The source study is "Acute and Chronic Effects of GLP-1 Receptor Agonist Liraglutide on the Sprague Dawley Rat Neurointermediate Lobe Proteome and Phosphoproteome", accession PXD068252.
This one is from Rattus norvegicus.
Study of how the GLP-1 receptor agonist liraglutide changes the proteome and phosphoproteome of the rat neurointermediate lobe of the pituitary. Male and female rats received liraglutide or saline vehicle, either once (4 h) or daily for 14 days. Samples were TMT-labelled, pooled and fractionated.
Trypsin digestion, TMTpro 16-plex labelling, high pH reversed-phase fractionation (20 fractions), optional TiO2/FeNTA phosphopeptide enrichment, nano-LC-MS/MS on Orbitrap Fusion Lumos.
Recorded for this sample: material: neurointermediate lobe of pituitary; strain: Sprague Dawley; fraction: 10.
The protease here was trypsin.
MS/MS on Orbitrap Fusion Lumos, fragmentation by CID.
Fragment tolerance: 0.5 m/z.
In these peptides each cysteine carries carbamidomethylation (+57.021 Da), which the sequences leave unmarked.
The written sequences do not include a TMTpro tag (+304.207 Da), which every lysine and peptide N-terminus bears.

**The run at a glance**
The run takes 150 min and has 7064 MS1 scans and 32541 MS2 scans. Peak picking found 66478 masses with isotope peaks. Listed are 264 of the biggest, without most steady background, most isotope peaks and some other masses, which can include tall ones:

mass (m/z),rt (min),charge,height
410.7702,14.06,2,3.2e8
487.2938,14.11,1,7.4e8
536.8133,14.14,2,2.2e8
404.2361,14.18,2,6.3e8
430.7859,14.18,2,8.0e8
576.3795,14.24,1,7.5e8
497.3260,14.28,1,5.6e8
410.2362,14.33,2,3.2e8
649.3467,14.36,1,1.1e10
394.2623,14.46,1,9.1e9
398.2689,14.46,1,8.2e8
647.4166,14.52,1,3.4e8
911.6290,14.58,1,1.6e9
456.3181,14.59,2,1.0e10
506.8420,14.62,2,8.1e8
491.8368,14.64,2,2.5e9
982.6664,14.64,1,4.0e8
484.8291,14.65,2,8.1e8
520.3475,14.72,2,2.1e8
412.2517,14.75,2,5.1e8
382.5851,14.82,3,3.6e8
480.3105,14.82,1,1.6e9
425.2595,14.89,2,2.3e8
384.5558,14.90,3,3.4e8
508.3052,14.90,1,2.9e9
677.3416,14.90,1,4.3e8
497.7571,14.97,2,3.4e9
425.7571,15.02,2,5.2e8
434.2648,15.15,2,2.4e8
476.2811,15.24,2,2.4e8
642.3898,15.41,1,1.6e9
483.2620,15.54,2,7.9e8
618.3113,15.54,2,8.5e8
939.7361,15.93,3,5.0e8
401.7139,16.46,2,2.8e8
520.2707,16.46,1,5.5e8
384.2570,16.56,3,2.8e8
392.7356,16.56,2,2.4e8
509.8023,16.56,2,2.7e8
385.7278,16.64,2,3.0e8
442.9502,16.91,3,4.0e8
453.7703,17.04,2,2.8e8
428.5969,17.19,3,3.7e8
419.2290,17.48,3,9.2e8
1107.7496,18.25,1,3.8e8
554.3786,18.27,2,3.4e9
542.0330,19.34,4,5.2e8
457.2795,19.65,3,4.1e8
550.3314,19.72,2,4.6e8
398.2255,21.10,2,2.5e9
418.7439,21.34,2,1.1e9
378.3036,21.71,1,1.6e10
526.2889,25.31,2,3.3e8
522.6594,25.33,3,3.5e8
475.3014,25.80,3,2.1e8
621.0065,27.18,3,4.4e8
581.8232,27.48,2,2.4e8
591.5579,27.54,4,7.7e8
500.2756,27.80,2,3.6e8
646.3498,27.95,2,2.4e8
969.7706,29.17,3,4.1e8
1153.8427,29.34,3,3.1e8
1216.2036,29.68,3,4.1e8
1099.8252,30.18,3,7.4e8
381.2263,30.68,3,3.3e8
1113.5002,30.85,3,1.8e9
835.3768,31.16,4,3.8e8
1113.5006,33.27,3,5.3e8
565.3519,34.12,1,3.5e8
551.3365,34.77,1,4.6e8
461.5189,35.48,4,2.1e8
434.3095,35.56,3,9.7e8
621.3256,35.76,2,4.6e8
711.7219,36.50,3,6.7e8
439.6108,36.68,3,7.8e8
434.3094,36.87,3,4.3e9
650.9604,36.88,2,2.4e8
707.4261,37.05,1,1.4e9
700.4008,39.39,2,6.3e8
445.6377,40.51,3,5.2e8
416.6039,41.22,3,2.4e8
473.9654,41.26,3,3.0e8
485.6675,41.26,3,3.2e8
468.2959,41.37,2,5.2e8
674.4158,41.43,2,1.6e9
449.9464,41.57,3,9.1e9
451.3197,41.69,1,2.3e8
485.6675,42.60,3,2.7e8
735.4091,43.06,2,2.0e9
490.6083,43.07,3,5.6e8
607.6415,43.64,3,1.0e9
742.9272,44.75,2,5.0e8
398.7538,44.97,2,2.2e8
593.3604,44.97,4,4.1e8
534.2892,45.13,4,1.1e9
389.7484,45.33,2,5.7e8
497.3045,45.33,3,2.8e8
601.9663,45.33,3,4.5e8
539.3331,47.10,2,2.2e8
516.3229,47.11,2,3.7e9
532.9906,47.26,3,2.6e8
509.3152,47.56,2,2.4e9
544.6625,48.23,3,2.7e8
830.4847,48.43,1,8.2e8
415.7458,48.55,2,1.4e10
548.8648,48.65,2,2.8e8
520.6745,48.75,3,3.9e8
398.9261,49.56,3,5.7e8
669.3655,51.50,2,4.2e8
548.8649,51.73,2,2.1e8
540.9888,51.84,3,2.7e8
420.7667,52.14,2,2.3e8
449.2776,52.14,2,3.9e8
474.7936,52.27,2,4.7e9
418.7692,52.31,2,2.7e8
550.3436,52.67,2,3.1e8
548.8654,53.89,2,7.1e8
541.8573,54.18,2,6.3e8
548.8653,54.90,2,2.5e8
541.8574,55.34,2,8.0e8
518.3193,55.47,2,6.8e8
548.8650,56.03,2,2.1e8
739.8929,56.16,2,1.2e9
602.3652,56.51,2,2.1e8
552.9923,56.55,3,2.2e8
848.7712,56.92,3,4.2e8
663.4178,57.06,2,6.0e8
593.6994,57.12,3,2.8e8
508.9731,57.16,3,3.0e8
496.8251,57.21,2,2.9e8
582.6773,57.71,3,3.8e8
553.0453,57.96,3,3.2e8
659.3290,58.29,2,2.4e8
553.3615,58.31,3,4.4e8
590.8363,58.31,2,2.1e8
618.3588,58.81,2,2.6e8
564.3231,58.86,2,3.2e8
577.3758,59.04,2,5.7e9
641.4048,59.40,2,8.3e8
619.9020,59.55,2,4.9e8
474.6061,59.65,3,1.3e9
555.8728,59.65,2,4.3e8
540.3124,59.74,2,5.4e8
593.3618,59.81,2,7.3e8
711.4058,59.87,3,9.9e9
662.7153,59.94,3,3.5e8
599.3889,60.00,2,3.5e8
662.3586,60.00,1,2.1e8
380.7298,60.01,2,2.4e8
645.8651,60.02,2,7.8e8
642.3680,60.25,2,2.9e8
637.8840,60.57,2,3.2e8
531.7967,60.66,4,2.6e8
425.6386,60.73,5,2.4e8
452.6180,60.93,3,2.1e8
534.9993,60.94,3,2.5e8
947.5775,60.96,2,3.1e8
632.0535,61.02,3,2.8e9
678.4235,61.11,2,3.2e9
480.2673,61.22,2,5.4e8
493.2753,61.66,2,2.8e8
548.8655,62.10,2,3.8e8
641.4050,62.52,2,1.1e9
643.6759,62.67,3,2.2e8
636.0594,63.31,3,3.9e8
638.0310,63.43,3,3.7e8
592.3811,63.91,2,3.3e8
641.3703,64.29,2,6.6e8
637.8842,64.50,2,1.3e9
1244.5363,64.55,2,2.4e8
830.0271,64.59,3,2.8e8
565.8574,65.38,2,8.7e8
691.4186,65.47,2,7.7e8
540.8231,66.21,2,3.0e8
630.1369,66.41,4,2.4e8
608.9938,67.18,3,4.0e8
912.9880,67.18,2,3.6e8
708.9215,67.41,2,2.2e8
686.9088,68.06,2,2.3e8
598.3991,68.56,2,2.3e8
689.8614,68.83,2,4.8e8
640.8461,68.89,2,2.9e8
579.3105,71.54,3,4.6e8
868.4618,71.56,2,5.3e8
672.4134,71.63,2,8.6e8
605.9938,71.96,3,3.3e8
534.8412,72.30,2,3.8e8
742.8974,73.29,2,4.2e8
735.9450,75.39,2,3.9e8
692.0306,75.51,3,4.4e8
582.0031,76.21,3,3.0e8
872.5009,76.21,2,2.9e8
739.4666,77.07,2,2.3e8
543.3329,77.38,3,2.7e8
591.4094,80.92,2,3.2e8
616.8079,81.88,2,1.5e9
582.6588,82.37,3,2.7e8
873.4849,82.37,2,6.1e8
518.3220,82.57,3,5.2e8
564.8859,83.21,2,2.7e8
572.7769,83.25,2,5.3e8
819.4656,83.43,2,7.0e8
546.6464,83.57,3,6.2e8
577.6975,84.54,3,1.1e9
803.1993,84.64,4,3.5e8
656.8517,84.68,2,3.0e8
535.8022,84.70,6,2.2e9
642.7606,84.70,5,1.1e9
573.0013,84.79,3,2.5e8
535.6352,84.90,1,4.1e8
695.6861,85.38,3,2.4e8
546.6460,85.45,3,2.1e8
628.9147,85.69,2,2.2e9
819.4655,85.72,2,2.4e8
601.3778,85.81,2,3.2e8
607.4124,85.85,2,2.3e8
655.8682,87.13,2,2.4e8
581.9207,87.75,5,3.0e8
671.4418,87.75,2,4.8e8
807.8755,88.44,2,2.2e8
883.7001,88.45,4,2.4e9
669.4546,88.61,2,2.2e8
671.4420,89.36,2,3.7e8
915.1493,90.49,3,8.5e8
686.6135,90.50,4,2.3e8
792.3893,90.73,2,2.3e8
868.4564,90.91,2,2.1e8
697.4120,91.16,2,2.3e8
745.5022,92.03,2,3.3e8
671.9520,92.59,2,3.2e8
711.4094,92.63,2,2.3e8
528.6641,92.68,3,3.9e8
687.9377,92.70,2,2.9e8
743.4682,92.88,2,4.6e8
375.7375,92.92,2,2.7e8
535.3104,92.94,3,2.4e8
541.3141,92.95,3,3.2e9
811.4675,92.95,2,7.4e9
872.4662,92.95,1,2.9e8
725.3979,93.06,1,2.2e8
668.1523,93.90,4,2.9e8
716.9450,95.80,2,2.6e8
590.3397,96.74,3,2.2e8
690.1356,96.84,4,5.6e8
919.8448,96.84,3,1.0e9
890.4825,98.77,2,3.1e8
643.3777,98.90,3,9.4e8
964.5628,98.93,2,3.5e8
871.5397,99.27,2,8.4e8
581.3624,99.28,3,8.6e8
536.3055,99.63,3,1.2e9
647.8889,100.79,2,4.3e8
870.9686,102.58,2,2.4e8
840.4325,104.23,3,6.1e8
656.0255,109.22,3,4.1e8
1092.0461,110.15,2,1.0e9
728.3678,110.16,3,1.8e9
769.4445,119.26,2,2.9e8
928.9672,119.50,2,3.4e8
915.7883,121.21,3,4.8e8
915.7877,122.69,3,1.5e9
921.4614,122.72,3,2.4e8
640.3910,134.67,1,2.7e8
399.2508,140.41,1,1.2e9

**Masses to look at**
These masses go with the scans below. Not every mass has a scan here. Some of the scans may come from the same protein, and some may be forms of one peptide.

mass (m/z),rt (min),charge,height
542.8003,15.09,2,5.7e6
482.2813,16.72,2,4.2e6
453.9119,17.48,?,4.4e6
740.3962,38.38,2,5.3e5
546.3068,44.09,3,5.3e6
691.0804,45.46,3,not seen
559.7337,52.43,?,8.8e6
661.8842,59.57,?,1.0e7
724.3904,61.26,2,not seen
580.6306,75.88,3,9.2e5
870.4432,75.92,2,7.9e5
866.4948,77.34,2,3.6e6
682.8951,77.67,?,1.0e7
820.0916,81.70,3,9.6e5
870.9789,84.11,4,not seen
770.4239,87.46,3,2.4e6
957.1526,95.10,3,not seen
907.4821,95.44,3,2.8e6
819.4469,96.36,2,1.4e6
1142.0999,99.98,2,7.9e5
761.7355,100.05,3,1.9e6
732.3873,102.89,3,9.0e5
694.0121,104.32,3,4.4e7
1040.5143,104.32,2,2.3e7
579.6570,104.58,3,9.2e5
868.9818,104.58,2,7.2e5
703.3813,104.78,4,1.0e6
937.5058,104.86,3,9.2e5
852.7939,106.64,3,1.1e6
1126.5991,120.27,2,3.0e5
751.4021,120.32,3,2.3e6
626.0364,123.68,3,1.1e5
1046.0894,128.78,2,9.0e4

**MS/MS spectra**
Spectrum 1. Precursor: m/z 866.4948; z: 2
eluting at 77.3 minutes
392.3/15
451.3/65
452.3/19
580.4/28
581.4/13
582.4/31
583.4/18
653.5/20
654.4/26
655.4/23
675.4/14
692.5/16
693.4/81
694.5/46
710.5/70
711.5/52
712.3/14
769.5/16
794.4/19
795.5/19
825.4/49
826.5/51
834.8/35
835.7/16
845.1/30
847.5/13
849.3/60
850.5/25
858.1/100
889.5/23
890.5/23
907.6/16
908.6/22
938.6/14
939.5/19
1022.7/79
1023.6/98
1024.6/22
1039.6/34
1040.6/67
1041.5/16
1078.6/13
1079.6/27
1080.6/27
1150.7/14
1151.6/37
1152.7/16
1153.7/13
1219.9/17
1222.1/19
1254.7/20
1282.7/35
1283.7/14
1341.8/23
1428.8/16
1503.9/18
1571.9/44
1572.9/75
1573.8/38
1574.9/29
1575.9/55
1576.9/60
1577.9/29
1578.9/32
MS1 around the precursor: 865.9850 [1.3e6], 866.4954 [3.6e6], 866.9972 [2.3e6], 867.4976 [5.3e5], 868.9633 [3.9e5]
Peak assignments: b1 = 392.3; y1 or a2 = 451.3; b3 = 580.4; b3 13C = 581.4; y2 = 582.4; b4-H2O = 675.4; y3-H2O = 692.5; b4 = 693.4; b4 13C = 694.5; y3 = 710.5; b5 = 794.4; y4 = 825.4; b6-H2O = 889.5; b6 = 907.6; y5 = 938.6; b7 = 1022.7; y6 = 1039.6; b8 = 1150.7; y7 = 1152.7; y7 13C = 1153.7
Putative peptide: SSTITIDQMK 99%
From: Programmed cell death protein 4 (Pdcd4, Q9JID1)

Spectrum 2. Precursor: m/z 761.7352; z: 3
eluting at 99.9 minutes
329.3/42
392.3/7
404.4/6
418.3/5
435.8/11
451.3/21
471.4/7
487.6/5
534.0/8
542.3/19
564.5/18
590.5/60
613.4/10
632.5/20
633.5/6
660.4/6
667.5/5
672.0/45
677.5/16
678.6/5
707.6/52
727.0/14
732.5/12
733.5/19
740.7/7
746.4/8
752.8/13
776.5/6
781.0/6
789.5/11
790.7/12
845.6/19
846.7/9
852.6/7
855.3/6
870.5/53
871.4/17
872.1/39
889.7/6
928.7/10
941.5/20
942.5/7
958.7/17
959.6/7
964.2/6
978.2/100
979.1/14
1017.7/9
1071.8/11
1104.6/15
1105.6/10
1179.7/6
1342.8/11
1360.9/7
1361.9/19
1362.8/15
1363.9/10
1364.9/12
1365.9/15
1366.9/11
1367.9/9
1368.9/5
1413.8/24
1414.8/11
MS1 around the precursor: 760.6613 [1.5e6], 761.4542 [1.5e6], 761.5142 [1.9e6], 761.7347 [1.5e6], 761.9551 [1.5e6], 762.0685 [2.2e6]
Peak assignments: y3 = 329.3; b1 = 392.3; y9++ = 435.8; y10++ = 471.4; y6 = 542.3; b8++ = 590.5; y7 = 613.4; b9++ = 672.0; b10++ = 707.6; b5 = 789.5; y9 = 870.5; y9 13C = 871.4; b15++ = 928.7; y10 = 941.5; y10 13C = 942.5; b16++ = 978.2; b17-H2O++ = 1017.7; y11 = 1104.6; y11 13C = 1105.6; b8 = 1179.7; b9 = 1342.8; b10 = 1413.8; b10 13C = 1414.8
Putative peptide: SGLNIYNLYAPCAGGVPGR 90%
From: Carboxypeptidase (Ctsa, A6JXC2)

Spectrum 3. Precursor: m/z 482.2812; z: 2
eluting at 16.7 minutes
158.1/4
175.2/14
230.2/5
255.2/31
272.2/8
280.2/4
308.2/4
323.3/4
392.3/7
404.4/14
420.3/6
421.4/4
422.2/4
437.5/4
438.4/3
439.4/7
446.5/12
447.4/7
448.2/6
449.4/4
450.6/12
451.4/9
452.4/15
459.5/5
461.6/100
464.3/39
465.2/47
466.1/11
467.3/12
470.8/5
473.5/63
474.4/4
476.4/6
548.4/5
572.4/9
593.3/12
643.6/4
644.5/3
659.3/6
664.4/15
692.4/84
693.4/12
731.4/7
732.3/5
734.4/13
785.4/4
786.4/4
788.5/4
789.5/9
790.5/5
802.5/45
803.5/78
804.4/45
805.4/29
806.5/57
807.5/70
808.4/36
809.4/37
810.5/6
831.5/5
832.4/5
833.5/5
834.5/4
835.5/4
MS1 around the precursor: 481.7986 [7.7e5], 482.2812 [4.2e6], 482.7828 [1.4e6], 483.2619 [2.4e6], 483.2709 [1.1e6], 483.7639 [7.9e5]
Peak assignments: y1-NH3 = 158.1; y1 = 175.2; y2 = 272.2; b1 = 392.3; a2 = 451.4; y5-H2O = 467.3; parent-H2O++ = 473.5; y6 = 572.4; b4 = 593.3; a5 = 664.4; b5 = 692.4; b5 13C = 693.4; b6 = 789.5; b6 13C = 790.5
Putative peptide: SSGGVPR 80%
From: Tyrosine-protein kinase BAZ1B (Baz1b, A6J0E2), if the peptide is right

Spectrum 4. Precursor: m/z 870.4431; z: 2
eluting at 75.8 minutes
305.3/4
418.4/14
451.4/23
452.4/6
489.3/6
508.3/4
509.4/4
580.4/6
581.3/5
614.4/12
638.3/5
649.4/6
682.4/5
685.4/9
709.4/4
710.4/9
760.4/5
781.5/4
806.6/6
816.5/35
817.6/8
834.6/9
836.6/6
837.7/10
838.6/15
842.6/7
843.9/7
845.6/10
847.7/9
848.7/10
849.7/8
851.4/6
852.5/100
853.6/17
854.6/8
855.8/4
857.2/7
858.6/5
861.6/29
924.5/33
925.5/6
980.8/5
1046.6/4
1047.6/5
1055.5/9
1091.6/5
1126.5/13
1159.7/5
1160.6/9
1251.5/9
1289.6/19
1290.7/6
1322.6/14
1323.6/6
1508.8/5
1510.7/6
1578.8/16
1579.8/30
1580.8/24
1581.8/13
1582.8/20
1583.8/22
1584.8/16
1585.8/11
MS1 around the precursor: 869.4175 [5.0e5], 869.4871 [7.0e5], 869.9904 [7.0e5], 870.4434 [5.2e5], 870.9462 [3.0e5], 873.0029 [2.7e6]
Peak assignments: b1 = 418.4; y1 = 451.4; y1 13C = 452.4; b2 = 489.3; y2 = 614.4; b3 = 649.4; y3 = 685.4; a4 = 781.5; y4 = 816.5; y4 13C = 817.6; parent-H2O++ = 861.6; b5 = 924.5; b5 13C = 925.5; b6 = 1055.5; y6 = 1091.6; b7 = 1126.5; y7 = 1251.5; b8 = 1289.6; b8 13C = 1290.7; y8 = 1322.6; y8 13C = 1323.6
Putative peptide: LACCDMAYK 99%
From: Protein bassoon (Bsn, O88778)

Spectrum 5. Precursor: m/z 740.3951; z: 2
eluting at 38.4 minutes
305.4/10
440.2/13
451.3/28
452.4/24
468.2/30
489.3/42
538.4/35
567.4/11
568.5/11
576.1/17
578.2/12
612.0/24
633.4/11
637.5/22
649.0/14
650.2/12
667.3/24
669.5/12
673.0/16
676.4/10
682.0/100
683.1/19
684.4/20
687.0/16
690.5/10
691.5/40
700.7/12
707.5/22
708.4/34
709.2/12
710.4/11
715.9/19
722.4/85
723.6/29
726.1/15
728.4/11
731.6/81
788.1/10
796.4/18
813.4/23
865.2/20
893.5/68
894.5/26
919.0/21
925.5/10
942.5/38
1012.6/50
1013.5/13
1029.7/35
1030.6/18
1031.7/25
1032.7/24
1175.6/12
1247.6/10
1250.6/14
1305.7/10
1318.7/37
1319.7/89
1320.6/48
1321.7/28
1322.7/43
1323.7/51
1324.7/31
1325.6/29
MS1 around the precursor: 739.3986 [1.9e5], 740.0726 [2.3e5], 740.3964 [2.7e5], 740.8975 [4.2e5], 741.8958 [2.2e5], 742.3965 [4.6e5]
Peak assignments: a1 = 440.2; y1 = 451.3; b1 = 468.2; y2 = 538.4; y3 = 667.3; b3 = 684.4; parent-H2O++ = 731.6; y4 = 796.4; b4 = 813.4; y5 = 925.5; b5 = 942.5; y6 = 1012.6; y6 13C = 1013.5; b6 = 1029.7; b6 13C = 1030.6
Putative peptide: YSEEESK 99%
From: Chromodomain-helicase-DNA-binding protein 6 (Chd6, D3ZA12)

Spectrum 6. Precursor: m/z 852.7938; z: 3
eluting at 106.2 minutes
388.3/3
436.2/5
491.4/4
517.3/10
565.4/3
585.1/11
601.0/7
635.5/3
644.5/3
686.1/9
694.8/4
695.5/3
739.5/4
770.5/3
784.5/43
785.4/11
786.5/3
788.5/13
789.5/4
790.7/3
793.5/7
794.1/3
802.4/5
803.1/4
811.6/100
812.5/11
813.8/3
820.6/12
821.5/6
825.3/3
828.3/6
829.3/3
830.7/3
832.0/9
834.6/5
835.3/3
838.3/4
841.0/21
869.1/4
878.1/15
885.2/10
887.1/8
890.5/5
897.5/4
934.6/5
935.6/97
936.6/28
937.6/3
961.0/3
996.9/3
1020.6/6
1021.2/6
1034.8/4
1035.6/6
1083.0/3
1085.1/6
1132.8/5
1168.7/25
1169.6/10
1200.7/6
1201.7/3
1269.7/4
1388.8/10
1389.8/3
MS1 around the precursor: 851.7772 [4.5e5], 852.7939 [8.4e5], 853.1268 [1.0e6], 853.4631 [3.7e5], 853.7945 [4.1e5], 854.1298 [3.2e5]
Peak assignments: y3 = 388.3; b2 = 491.4; y4 = 517.3; y11++ = 585.1; y12++ = 635.5; b11-H2O++ = 686.1; b5-H2O = 770.5; y7 = 784.5; y7 13C = 785.4; b5 = 788.5; b5 13C = 789.5; y16++ = 811.6; b14++ = 830.7; b15-H2O++ = 878.1; y17++ = 885.2; b15++ = 887.1; y8 = 897.5; b6 or b16++ = 935.6; b18++ = 1020.6; b19++ = 1085.1; y11 = 1168.7; y11 13C = 1169.6; b9 = 1200.7; b9 13C = 1201.7; b11 = 1388.8; b11 13C = 1389.8
Putative peptide: ADPSLFPPASTPSSLPGLEVNR 90%
From: Protein transport protein sec16 (Sec16a, A0A8I5ZTA3)

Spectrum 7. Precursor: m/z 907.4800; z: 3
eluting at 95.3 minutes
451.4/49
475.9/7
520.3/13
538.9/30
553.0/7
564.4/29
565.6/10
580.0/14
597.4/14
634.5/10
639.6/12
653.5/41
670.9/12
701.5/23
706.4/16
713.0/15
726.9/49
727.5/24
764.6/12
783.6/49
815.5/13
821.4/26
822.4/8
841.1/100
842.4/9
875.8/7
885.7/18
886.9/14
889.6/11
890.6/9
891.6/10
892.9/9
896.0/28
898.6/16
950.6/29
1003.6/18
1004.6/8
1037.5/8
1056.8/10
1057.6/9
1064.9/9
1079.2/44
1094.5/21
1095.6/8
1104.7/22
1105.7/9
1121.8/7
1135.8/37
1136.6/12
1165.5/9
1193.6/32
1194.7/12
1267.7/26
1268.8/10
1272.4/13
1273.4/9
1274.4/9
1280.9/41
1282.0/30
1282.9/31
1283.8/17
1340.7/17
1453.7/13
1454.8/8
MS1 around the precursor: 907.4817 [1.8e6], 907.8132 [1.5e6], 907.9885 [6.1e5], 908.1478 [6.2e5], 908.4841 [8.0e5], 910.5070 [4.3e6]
Peak assignments: y1 = 451.4; b6++ = 475.9; b3 = 520.3; y7++ = 553.0; y2 = 564.4; y2 13C = 565.6; b9++ = 597.4; b10++ = 670.9; y3 = 701.5; b4 = 706.4; b11++ = 727.5; y10++ = 764.6; y4 = 815.5; b5 = 821.4; b5 13C = 822.4; y12++ = 842.4; y14++ or b6 = 950.6; y6 = 1003.6; y6 13C = 1004.6; b7 = 1037.5; b17++ = 1079.2; b8 = 1094.5; b8 13C = 1095.6; y7 = 1104.7; y7 13C = 1105.7; b18++ = 1135.8; y18++ = 1165.5; b9 = 1193.6; b9 13C = 1194.7; y8 = 1267.7; y8 13C = 1268.8; b10 = 1340.7; b11 = 1453.7; b11 13C = 1454.8
Putative peptide: SGAWDESGVFIYTTSNHIK 99%
From: Coatomer subunit alpha (Copa, G3V6T1)

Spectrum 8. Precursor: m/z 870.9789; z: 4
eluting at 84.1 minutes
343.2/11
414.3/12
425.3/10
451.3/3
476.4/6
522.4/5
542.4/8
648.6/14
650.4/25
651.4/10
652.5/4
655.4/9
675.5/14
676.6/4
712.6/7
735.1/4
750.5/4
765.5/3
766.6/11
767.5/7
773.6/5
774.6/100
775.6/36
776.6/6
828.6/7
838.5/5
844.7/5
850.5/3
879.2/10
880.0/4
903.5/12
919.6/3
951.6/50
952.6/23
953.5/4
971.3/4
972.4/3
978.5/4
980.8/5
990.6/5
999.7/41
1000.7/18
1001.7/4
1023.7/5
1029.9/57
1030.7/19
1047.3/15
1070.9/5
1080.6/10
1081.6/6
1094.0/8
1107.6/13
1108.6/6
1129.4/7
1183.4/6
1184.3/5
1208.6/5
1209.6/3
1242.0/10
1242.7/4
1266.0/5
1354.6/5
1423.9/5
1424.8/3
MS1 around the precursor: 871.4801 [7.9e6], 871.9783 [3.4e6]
Peak assignments: y3 = 343.2; y4 = 414.3; y9++ = 476.4; y5 = 542.4; b10++ = 648.6; y6 = 655.4; b4 = 675.5; b4 13C = 676.6; y7-H2O = 765.5; b5 = 774.6; b5 13C = 775.6; y17-H2O++ = 850.5; y9 = 951.6; y9 13C = 952.6; b7 = 999.7; b7 13C = 1000.7; y21++ = 1029.9; y10 = 1080.6; y10 13C = 1081.6; y22++ = 1094.0; y11 = 1208.6; y11 13C = 1209.6; y25++ = 1242.0; b11 = 1423.9; b11 13C = 1424.8
Putative peptide: TAVVVPQPQAQPATAPQAAAAQEPAQIQAPAR 90%
From: AP2-associated protein kinase 1 (Aak1, A0A8I6ALS6)

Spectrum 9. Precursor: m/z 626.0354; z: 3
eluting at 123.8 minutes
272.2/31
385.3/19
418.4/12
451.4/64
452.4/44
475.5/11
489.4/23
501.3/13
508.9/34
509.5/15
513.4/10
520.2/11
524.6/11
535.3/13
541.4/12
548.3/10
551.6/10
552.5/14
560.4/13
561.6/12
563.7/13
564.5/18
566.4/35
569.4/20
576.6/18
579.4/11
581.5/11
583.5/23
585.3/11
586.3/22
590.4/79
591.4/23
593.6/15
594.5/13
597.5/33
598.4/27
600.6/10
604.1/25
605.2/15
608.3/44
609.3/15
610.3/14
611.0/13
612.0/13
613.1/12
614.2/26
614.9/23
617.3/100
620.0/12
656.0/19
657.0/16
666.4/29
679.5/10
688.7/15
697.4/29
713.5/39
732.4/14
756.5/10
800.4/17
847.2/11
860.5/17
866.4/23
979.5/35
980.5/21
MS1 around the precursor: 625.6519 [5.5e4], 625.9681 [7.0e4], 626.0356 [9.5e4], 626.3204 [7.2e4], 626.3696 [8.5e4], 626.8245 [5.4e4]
Peak assignments: b1 = 418.4; y1 = 451.4; b7++ = 508.9; y2-H2O = 548.3; y2 = 566.4; b8++ = 590.4; b9++ = 656.0; y3 = 697.4; b10++ = 713.5; b5 = 756.5; y4 = 860.5
Putative peptide: LPGLAFLYMDK 90%
From: Prolargin (Prelp, Q9EQP5)

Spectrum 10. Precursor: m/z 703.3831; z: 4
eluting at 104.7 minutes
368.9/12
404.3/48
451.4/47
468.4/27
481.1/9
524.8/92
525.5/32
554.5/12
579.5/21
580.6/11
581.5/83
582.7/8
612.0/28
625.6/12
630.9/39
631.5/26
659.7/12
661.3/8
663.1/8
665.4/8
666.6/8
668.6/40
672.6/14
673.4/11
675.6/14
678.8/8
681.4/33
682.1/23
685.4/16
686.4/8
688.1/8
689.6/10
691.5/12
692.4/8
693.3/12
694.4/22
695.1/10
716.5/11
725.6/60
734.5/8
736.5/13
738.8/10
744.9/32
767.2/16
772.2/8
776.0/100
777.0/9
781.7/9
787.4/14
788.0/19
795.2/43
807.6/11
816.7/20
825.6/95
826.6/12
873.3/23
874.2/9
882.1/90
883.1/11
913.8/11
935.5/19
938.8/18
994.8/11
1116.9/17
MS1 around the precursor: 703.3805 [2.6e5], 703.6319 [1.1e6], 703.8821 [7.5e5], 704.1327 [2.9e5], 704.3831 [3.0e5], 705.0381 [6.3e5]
Peak assignments: y1 = 451.4; y6++ = 554.5; y2 = 579.5; y7++ = 612.0; b9++ = 630.9; b3 = 665.4; y8++ or y14+++ = 668.6; b10-H2O++ = 672.6; b10++ = 681.4; y9++ = 725.6; b4 = 736.5; b11++ = 738.8; y10++ = 776.0; b12++ = 795.2; b5 = 807.6; y11++ = 825.6; y12++ = 882.1; b6 = 935.5; y13++ = 938.8; b15++ = 994.8; b17++ = 1116.9
Putative peptide: SICAAQILVTNLDFHDEQK 99%
From: Delta-1-pyrroline-5-carboxylate synthase (Aldh18a1, A0A8I6AAN3)

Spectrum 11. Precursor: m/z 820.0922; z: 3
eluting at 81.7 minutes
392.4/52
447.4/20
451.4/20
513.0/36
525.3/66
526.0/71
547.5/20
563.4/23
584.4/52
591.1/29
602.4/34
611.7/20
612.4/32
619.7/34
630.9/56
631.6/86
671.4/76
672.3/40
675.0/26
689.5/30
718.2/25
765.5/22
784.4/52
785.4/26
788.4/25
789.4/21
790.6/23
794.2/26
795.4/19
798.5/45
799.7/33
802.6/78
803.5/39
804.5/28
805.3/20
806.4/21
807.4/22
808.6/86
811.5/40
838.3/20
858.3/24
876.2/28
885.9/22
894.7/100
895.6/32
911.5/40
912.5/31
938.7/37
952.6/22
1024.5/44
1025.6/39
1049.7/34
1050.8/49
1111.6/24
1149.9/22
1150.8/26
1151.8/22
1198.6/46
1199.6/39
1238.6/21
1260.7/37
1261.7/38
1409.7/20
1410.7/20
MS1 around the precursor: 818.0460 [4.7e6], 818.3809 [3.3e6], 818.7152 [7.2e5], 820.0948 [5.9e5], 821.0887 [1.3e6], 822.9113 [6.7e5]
Peak assignments: y10++ = 525.3; y5 = 584.4; y12++ = 630.9; y6 = 671.4; y6 13C = 672.3; y14++ = 718.2; y15-H2O++ = 765.5; y7 = 784.4; y7 13C = 785.4; b5 = 798.5; b13++ = 802.6; b14++ = 838.3; b15++ = 894.7; b6 = 911.5; y9 = 952.6; b7 = 1024.5; y10 = 1049.7; b18++ = 1050.8; b8 = 1111.6; b9 = 1198.6; b9 13C = 1199.6; y12 = 1260.7; b11 = 1409.7; b11 13C = 1410.7
Putative peptide: M(+15.99)SGDSLISSPNPPALSPQPSR 99%
From: Mitochondrial antiviral-signaling protein (Mavs, Q66HG9)

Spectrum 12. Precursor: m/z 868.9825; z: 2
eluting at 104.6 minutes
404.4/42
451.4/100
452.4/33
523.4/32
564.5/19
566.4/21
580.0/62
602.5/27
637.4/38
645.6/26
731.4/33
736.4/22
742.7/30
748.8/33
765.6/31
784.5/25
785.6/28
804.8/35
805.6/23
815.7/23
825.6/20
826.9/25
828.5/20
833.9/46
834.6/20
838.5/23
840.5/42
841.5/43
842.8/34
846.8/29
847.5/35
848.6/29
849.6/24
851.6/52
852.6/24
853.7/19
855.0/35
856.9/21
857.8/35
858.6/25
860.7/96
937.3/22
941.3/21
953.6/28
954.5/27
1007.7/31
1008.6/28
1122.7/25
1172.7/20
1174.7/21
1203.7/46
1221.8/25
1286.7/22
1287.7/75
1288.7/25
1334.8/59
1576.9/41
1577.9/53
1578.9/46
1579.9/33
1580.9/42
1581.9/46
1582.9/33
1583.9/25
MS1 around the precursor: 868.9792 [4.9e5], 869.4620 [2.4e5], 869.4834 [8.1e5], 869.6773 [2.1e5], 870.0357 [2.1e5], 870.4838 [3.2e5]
Peak assignments: b1 = 404.4; y1 = 451.4; y1 13C = 452.4; b2 = 564.5; y2 = 566.4; y3 = 637.4; y4 = 784.5; b4 = 840.5; b5 = 953.6; b8 = 1286.7
Putative peptide: VCFELFADK 99%
From: Peptidyl-prolyl cis-trans isomerase A (Ppia, P10111)

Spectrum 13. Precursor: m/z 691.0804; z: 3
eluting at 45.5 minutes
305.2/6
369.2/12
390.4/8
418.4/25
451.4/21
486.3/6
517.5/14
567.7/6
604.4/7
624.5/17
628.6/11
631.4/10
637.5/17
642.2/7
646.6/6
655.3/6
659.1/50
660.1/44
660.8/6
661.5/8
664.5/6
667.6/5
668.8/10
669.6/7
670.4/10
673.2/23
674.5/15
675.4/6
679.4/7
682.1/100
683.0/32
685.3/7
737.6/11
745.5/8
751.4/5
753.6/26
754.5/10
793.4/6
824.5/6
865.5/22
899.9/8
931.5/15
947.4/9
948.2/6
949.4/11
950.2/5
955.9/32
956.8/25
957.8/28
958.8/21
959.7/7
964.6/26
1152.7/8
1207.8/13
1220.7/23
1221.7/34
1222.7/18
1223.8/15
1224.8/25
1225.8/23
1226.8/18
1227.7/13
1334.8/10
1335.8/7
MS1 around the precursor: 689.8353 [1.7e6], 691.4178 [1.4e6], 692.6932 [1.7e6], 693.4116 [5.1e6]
Peak assignments: b1++ = 369.2; y4 = 486.3; b5++ = 567.7; b6++ = 624.5; y13-H2O++ = 659.1; parent-H2O+++ = 685.3; b1 = 737.6; y7 = 753.6; y7 13C = 754.5; b10++ = 793.4; y8 = 824.5; b13++ = 949.4; y13 = 1334.8; y13 13C = 1335.8
Putative peptide: KPANNNAPVAPITR 45%
From: Protein transport protein sec16 (Sec16a, A0A8I5ZTA3), if the peptide is right

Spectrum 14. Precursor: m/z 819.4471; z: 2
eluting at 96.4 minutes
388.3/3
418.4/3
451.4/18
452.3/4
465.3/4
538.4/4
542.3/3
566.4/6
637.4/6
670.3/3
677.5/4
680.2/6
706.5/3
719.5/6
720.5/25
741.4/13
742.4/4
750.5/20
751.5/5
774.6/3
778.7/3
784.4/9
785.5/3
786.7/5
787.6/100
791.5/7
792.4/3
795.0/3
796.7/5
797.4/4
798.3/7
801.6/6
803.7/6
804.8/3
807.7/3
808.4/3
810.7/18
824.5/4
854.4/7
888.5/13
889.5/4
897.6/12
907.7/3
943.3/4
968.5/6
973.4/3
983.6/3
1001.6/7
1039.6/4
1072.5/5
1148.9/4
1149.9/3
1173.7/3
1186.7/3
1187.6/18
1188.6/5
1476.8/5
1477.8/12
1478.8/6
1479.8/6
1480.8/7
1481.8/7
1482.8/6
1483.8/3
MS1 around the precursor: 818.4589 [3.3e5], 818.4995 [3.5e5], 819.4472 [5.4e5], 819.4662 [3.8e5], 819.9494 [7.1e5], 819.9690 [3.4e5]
Compared with scan 12, this peptide measures about 99.07 Da lighter. Shared peaks include scan 12's y1, y2, y3 and y4. Moved by the same mass: scan 12's b2 to 465.3 (b1 here), b4 to 741.4 (b3 here), b5 to 854.4 (b4 here), b8 to 1187.6 (b7 here).
Peak assignments: y1 = 451.4; y1 13C = 452.3; b1 = 465.3; y2 = 566.4; y3 = 637.4; b3 = 741.4; b3 13C = 742.4; y4 = 784.4; y4 13C = 785.5; parent-H2O++ = 810.7; b4 = 854.4; y5 = 897.6; b5-H2O = 983.6; b5 = 1001.6; b6 = 1072.5; y7 = 1173.7; b7 = 1187.6; b7 13C = 1188.6
Putative peptide: CFELFADK 99%
From: Peptidyl-prolyl cis-trans isomerase A (Ppia, P10111)

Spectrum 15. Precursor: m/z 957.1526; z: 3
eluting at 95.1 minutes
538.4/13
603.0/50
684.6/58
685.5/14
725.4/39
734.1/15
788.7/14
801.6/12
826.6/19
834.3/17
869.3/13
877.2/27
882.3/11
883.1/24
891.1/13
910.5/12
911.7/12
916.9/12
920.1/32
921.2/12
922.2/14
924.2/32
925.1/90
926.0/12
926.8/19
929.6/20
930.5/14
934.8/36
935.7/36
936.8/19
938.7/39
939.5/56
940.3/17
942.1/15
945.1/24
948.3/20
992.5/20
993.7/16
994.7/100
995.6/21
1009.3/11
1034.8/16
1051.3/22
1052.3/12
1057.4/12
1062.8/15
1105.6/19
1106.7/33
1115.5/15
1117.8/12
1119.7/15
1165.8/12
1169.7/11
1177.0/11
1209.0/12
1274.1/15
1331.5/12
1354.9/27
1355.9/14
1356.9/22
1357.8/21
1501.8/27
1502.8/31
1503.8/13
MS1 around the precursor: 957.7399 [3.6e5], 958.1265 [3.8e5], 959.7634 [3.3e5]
Peak assignments: b6++ = 538.4; b7++ = 603.0; b8++ = 684.6; b4 = 801.6; y7 = 834.3; b5 = 938.7; y9 = 992.5; y9 13C = 993.7; y17++ = 1034.8; y10 = 1105.6; b17++ = 1177.0; y13 = 1501.8; y13 13C = 1502.8
Putative peptide: TTFFHHEYPWILSASDDQTIR at M+1 70%
From: Coatomer subunit alpha (Copa, G3V6T1), if the peptide is right

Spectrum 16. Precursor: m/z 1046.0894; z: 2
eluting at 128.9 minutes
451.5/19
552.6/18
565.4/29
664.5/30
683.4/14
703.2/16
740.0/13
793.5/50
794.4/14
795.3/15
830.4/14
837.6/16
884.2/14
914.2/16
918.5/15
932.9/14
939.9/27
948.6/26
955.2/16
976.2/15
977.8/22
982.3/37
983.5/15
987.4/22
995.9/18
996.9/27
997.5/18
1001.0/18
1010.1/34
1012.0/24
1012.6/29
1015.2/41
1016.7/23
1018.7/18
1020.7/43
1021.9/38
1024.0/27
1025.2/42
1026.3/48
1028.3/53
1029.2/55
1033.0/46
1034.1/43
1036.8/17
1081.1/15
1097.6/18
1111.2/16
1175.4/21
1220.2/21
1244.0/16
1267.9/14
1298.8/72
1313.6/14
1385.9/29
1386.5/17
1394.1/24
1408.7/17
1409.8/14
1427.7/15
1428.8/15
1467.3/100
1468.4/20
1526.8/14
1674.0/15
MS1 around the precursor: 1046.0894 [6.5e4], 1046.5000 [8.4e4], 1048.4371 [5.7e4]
Peak assignments: y1 = 451.5; y2 = 552.6; b2 = 565.4; b3 = 664.5; y3 = 683.4; b4 = 793.5; b4 13C = 794.4; y4 = 830.4; y11++ = 837.6; y8 = 1298.8; b9 = 1408.7; b9 13C = 1409.8; y9 = 1427.7; y9 13C = 1428.8; y10 = 1526.8; y11 = 1674.0
Putative peptide: LFVEPLEEFMTK 99%
From: Conserved oligomeric Golgi complex subunit 3 (Cog3, A0ABK0LEZ8)

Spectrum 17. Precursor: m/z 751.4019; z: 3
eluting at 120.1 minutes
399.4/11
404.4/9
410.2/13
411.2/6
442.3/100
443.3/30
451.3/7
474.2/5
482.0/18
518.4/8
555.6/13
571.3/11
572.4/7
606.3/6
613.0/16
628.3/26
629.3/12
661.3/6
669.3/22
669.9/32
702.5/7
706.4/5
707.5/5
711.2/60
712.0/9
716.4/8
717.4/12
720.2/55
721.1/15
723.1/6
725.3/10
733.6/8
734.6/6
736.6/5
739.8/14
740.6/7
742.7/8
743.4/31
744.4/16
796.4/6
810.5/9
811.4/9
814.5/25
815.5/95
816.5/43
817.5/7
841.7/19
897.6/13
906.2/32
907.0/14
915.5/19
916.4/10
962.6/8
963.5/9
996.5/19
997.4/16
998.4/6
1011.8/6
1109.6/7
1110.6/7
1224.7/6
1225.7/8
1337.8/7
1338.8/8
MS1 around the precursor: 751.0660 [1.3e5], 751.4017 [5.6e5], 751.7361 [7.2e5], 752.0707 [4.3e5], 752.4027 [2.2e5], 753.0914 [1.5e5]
Peak assignments: b1 = 404.4; y4 = 442.3; y4 13C = 443.3; b6++ = 482.0; b2 = 518.4; y5 = 571.3; b8++ = 613.0; y6 = 628.3; y6 13C = 629.3; b9++ = 669.3; b10-H2O++ = 711.2; b4 = 716.4; b10++ = 720.2; y7-H2O = 725.3; y7 = 743.4; y7 13C = 744.4; y8-H2O = 796.4; y15-H2O++ = 810.5; y8 = 814.5; b5 = 815.5; b5 13C = 816.5; b13++ = 841.7; b14++ = 906.2; y9 = 915.5; y9 13C = 916.4; b6 = 962.6; b7 = 1109.6; b8 = 1224.7; b9 = 1337.8
Putative peptide: VNPTVFFDITADGEPLGR 99%
From: Peptidyl-prolyl cis-trans isomerase A (Ppia, P10111)

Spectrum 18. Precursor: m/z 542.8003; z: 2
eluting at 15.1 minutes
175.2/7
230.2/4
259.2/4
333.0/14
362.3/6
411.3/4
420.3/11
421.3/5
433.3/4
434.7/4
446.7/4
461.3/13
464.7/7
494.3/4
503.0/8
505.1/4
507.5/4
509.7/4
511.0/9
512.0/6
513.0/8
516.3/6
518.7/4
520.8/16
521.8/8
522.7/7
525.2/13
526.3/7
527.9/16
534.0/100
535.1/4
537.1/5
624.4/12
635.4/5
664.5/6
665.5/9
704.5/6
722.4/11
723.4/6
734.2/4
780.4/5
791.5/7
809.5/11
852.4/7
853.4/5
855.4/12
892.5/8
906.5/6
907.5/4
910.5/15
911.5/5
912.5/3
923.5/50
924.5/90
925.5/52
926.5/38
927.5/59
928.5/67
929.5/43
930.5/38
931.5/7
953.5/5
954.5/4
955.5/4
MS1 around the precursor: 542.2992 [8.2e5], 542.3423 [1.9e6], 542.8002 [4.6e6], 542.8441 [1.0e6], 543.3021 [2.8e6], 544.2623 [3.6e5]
Peak assignments: y1 = 175.2; y2-NH3 = 259.2; b1 = 362.3; a2 = 433.3; b2 = 461.3; parent-H2O++ = 534.0; y6 = 624.4; b4 = 635.4; b5-H2O = 704.5; b5 = 722.4; b6-H2O = 791.5; b6 = 809.5; b7-H2O = 892.5; b7 = 910.5; b7 13C = 911.5
Putative peptide: GVSSSSTR 99%
From: Ras association (RalGDS/AF-6) and pleckstrin homology domains 1 (Raph1, A0A8I6A272)

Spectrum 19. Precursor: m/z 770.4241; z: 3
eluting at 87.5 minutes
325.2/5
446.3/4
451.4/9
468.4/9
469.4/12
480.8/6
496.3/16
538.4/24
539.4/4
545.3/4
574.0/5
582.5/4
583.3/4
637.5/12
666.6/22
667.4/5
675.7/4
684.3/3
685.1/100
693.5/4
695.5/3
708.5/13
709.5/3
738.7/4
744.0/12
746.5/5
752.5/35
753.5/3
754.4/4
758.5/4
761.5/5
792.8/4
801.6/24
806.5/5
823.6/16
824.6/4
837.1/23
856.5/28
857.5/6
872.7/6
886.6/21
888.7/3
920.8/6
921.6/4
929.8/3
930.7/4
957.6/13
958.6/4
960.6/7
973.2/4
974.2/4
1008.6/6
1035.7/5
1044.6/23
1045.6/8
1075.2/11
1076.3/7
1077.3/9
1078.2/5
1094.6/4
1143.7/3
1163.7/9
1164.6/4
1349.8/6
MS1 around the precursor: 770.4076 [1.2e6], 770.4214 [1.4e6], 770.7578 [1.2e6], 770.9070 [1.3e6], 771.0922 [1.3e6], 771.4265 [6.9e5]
Peak assignments: y1 = 451.4; y6++ = 480.8; y2 = 538.4; y2 13C = 539.4; b7++ = 582.5; y3 = 637.5; b8-H2O++ = 666.6; b3 = 693.5; y9++ = 695.5; y4 = 708.5; y4 13C = 709.5; b9++ = 744.0; y10++ = 752.5; b10++ = 801.6; y5 = 823.6; y5 13C = 824.6; b11++ = 837.1; b12++ = 886.6; y6 = 960.6; b7 = 1163.7; b7 13C = 1164.6; b8 = 1349.8
Putative peptide: QIFINNEWHDAVSK 60%; else QLFINNEWHDAVSK 35%
Mass alone cannot separate the I and L versions.
From: Aldehyde dehydrogenase, mitochondrial (Aldh2, P11884) (or a close relative)

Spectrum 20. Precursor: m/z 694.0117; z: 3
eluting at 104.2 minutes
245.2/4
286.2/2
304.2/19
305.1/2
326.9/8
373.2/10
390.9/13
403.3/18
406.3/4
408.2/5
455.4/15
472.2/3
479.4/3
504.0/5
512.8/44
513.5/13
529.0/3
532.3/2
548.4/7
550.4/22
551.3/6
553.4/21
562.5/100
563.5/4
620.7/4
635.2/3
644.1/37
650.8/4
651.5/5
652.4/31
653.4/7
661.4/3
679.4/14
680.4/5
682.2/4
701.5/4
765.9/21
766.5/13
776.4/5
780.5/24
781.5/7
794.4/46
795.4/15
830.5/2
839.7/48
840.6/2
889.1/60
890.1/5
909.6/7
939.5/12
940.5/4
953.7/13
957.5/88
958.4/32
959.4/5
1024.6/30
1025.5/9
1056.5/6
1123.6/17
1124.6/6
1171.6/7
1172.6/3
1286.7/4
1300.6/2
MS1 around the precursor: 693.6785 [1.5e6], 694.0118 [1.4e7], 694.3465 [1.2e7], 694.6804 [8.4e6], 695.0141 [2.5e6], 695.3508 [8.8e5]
Peak assignments: y2-H2O = 286.2; y2 = 304.2; b3++ = 326.9; b4++ = 390.9; y3 = 403.3; b1 = 406.3; b5++ = 455.4; y7++ = 479.4; b6++ = 512.8; y8++ = 529.0; y4-H2O = 532.3; y4 = 550.4; y4 13C = 551.3; b2 = 553.4; b7++ = 562.5; b8++ = 644.1; y10++ = 650.8; b3 = 652.4; b3 13C = 653.4; y5-H2O = 661.4; y5 = 679.4; y5 13C = 680.4; b9++ = 701.5; b10++ = 765.9; y6-H2O = 776.4; b4 = 780.5; b4 13C = 781.5; y6 = 794.4; y6 13C = 795.4; b11-H2O++ = 830.5; b11++ = 839.7; b12++ = 889.1; b5 = 909.6; y7-H2O = 939.5; b13++ = 953.7; y7 = 957.5; y7 13C = 958.4; b6 = 1024.6; b6 13C = 1025.5; y8 = 1056.5; b7 = 1123.6; b7 13C = 1124.6; y9 = 1171.6; y9 13C = 1172.6; b8 = 1286.7; y10 = 1300.6
Putative peptide: TFVQEDVYDEFVER 99%
From: Aldehyde dehydrogenase, mitochondrial (Aldh2, P11884)

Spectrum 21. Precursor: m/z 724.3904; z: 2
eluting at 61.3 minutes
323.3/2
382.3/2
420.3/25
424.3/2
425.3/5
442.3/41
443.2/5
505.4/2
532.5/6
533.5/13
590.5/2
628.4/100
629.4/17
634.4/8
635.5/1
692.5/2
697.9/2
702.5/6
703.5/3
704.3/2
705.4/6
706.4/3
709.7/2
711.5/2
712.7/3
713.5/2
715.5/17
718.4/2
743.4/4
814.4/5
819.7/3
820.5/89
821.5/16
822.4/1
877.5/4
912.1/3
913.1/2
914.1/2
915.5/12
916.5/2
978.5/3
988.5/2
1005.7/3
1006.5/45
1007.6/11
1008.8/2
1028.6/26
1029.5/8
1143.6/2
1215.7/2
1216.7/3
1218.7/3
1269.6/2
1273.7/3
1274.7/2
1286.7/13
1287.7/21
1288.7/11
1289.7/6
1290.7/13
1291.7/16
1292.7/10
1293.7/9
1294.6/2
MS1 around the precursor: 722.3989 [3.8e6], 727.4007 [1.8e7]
Compared with scan 17, this peptide measures about 804.42 Da lighter. Recurring here: that scan's y4, y6, y7, y8 and y9. Shifted by that mass: scan 17's b8 to 420.3 (b1 here), b9 to 533.5 (b2 here).
Peak assignments: b1 = 420.3; y4-H2O = 424.3; y4-NH3 = 425.3; y4 = 442.3; y4 13C = 443.2; a2 = 505.4; b2 = 533.5; y6 = 628.4; y6 13C = 629.4; b3 = 634.4; b3 13C = 635.5; b4 = 705.4; b4 13C = 706.4; parent-H2O++ = 715.5; y7 = 743.4; y8 = 814.4; b5 = 820.5; b5 13C = 821.5; b6 = 877.5; y9 = 915.5; y9 13C = 916.5; a7 = 978.5; b7-H2O = 988.5; b7 = 1006.5; b7 13C = 1007.6; y10 = 1028.6; y10 13C = 1029.5; b9 = 1216.7; b10 = 1273.7; b10 13C = 1274.7
Putative peptide: DITADGEPLGR 99%
From: Peptidyl-prolyl cis-trans isomerase A (Ppia, P10111)

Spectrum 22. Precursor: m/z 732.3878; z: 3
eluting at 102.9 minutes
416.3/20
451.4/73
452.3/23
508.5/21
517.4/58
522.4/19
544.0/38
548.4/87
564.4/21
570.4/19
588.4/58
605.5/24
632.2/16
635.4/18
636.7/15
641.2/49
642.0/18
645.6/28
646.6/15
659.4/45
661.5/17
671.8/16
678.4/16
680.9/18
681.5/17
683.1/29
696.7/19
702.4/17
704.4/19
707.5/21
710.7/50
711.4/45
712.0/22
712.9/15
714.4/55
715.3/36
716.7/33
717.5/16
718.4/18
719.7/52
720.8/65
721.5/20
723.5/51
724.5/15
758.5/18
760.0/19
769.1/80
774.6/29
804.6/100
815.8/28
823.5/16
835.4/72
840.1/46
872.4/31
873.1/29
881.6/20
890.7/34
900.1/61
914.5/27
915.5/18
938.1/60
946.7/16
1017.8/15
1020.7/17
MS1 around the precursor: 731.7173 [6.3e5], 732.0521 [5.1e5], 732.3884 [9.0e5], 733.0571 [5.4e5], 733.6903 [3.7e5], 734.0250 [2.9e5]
Peak assignments: y3 = 416.3; y4 = 517.4; y5-H2O = 570.4; y5 = 588.4; y6 = 659.4; y13++ = 680.9; b4 = 707.5; b11++ = 719.7; y7 = 758.5; b12++ = 769.1; b13++ = 804.6; b5 = 835.4; b14++ = 840.1; b15++ = 890.7; b6-H2O = 914.5; b6-H2O 13C = 915.5; b16-H2O++ = 938.1; y9 = 1020.7
Putative peptide: AMAEQPTAADFVAATLQR 99%
From: Rho GTPase activating protein 32 (Arhgap32, A0ABK0LN08)

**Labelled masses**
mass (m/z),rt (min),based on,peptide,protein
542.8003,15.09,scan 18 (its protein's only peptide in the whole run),GVSSSSTR,Raph1 (rests on one peptide)
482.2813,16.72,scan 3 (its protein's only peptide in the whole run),SSGGVPR (uncertain),"Baz1b, if the peptide is right (rests on one peptide)"
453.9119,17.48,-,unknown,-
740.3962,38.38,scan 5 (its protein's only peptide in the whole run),YSEEESK,Chd6 (rests on one peptide)
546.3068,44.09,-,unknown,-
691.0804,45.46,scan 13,KPANNNAPVAPITR (only a guess),"Sec16a, if the peptide is right"
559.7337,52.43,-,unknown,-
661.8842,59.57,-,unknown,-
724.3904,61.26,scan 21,DITADGEPLGR,Ppia
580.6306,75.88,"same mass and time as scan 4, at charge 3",LACCDMAYK,Bsn
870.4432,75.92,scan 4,LACCDMAYK,Bsn
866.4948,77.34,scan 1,SSTITIDQMK,Pdcd4
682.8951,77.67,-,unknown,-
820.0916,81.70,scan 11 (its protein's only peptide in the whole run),M(+15.99)SGDSLISSPNPPALSPQPSR,Mavs (rests on one peptide)
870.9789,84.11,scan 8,TAVVVPQPQAQPATAPQAAAAQEPAQIQAPAR,Aak1
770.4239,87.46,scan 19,QIFINNEWHDAVSK (I or L uncertain),Aldh2 (or a close relative)
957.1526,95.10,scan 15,TTFFHHEYPWILSASDDQTIR at M+1 (uncertain),"Copa, if the peptide is right"
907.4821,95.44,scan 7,SGAWDESGVFIYTTSNHIK,Copa
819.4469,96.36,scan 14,CFELFADK,Ppia
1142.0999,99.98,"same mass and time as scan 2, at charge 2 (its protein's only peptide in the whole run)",SGLNIYNLYAPCAGGVPGR,Ctsa (rests on one peptide)
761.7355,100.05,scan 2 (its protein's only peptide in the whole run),SGLNIYNLYAPCAGGVPGR,Ctsa (rests on one peptide)
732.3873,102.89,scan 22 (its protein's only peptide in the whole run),AMAEQPTAADFVAATLQR,Arhgap32 (rests on one peptide)
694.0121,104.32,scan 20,TFVQEDVYDEFVER,Aldh2
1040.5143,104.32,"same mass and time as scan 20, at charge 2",TFVQEDVYDEFVER,Aldh2
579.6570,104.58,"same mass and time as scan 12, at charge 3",VCFELFADK,Ppia
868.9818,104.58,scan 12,VCFELFADK,Ppia
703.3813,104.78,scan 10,SICAAQILVTNLDFHDEQK,Aldh18a1
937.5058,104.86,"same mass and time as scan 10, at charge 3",SICAAQILVTNLDFHDEQK,Aldh18a1
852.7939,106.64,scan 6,ADPSLFPPASTPSSLPGLEVNR,Sec16a
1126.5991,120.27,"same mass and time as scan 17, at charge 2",VNPTVFFDITADGEPLGR,Ppia
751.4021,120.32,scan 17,VNPTVFFDITADGEPLGR,Ppia
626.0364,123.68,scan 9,LPGLAFLYMDK,Prelp
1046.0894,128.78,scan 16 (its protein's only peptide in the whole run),LFVEPLEEFMTK,Cog3 (rests on one peptide)

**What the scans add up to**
- Scans 12, 14, 17 and 21: 4 peptides of Peptidyl-prolyl cis-trans isomerase A (Ppia, P10111). These scans cover residues 2-28 of its 164 residues.
- Scans 19 and 20: 2 peptides of Aldehyde dehydrogenase, mitochondrial (Aldh2, P11884). These scans cover residues 40-53 and 327-340 of its 519 residues. 1 of the peptides could also come from a close relative.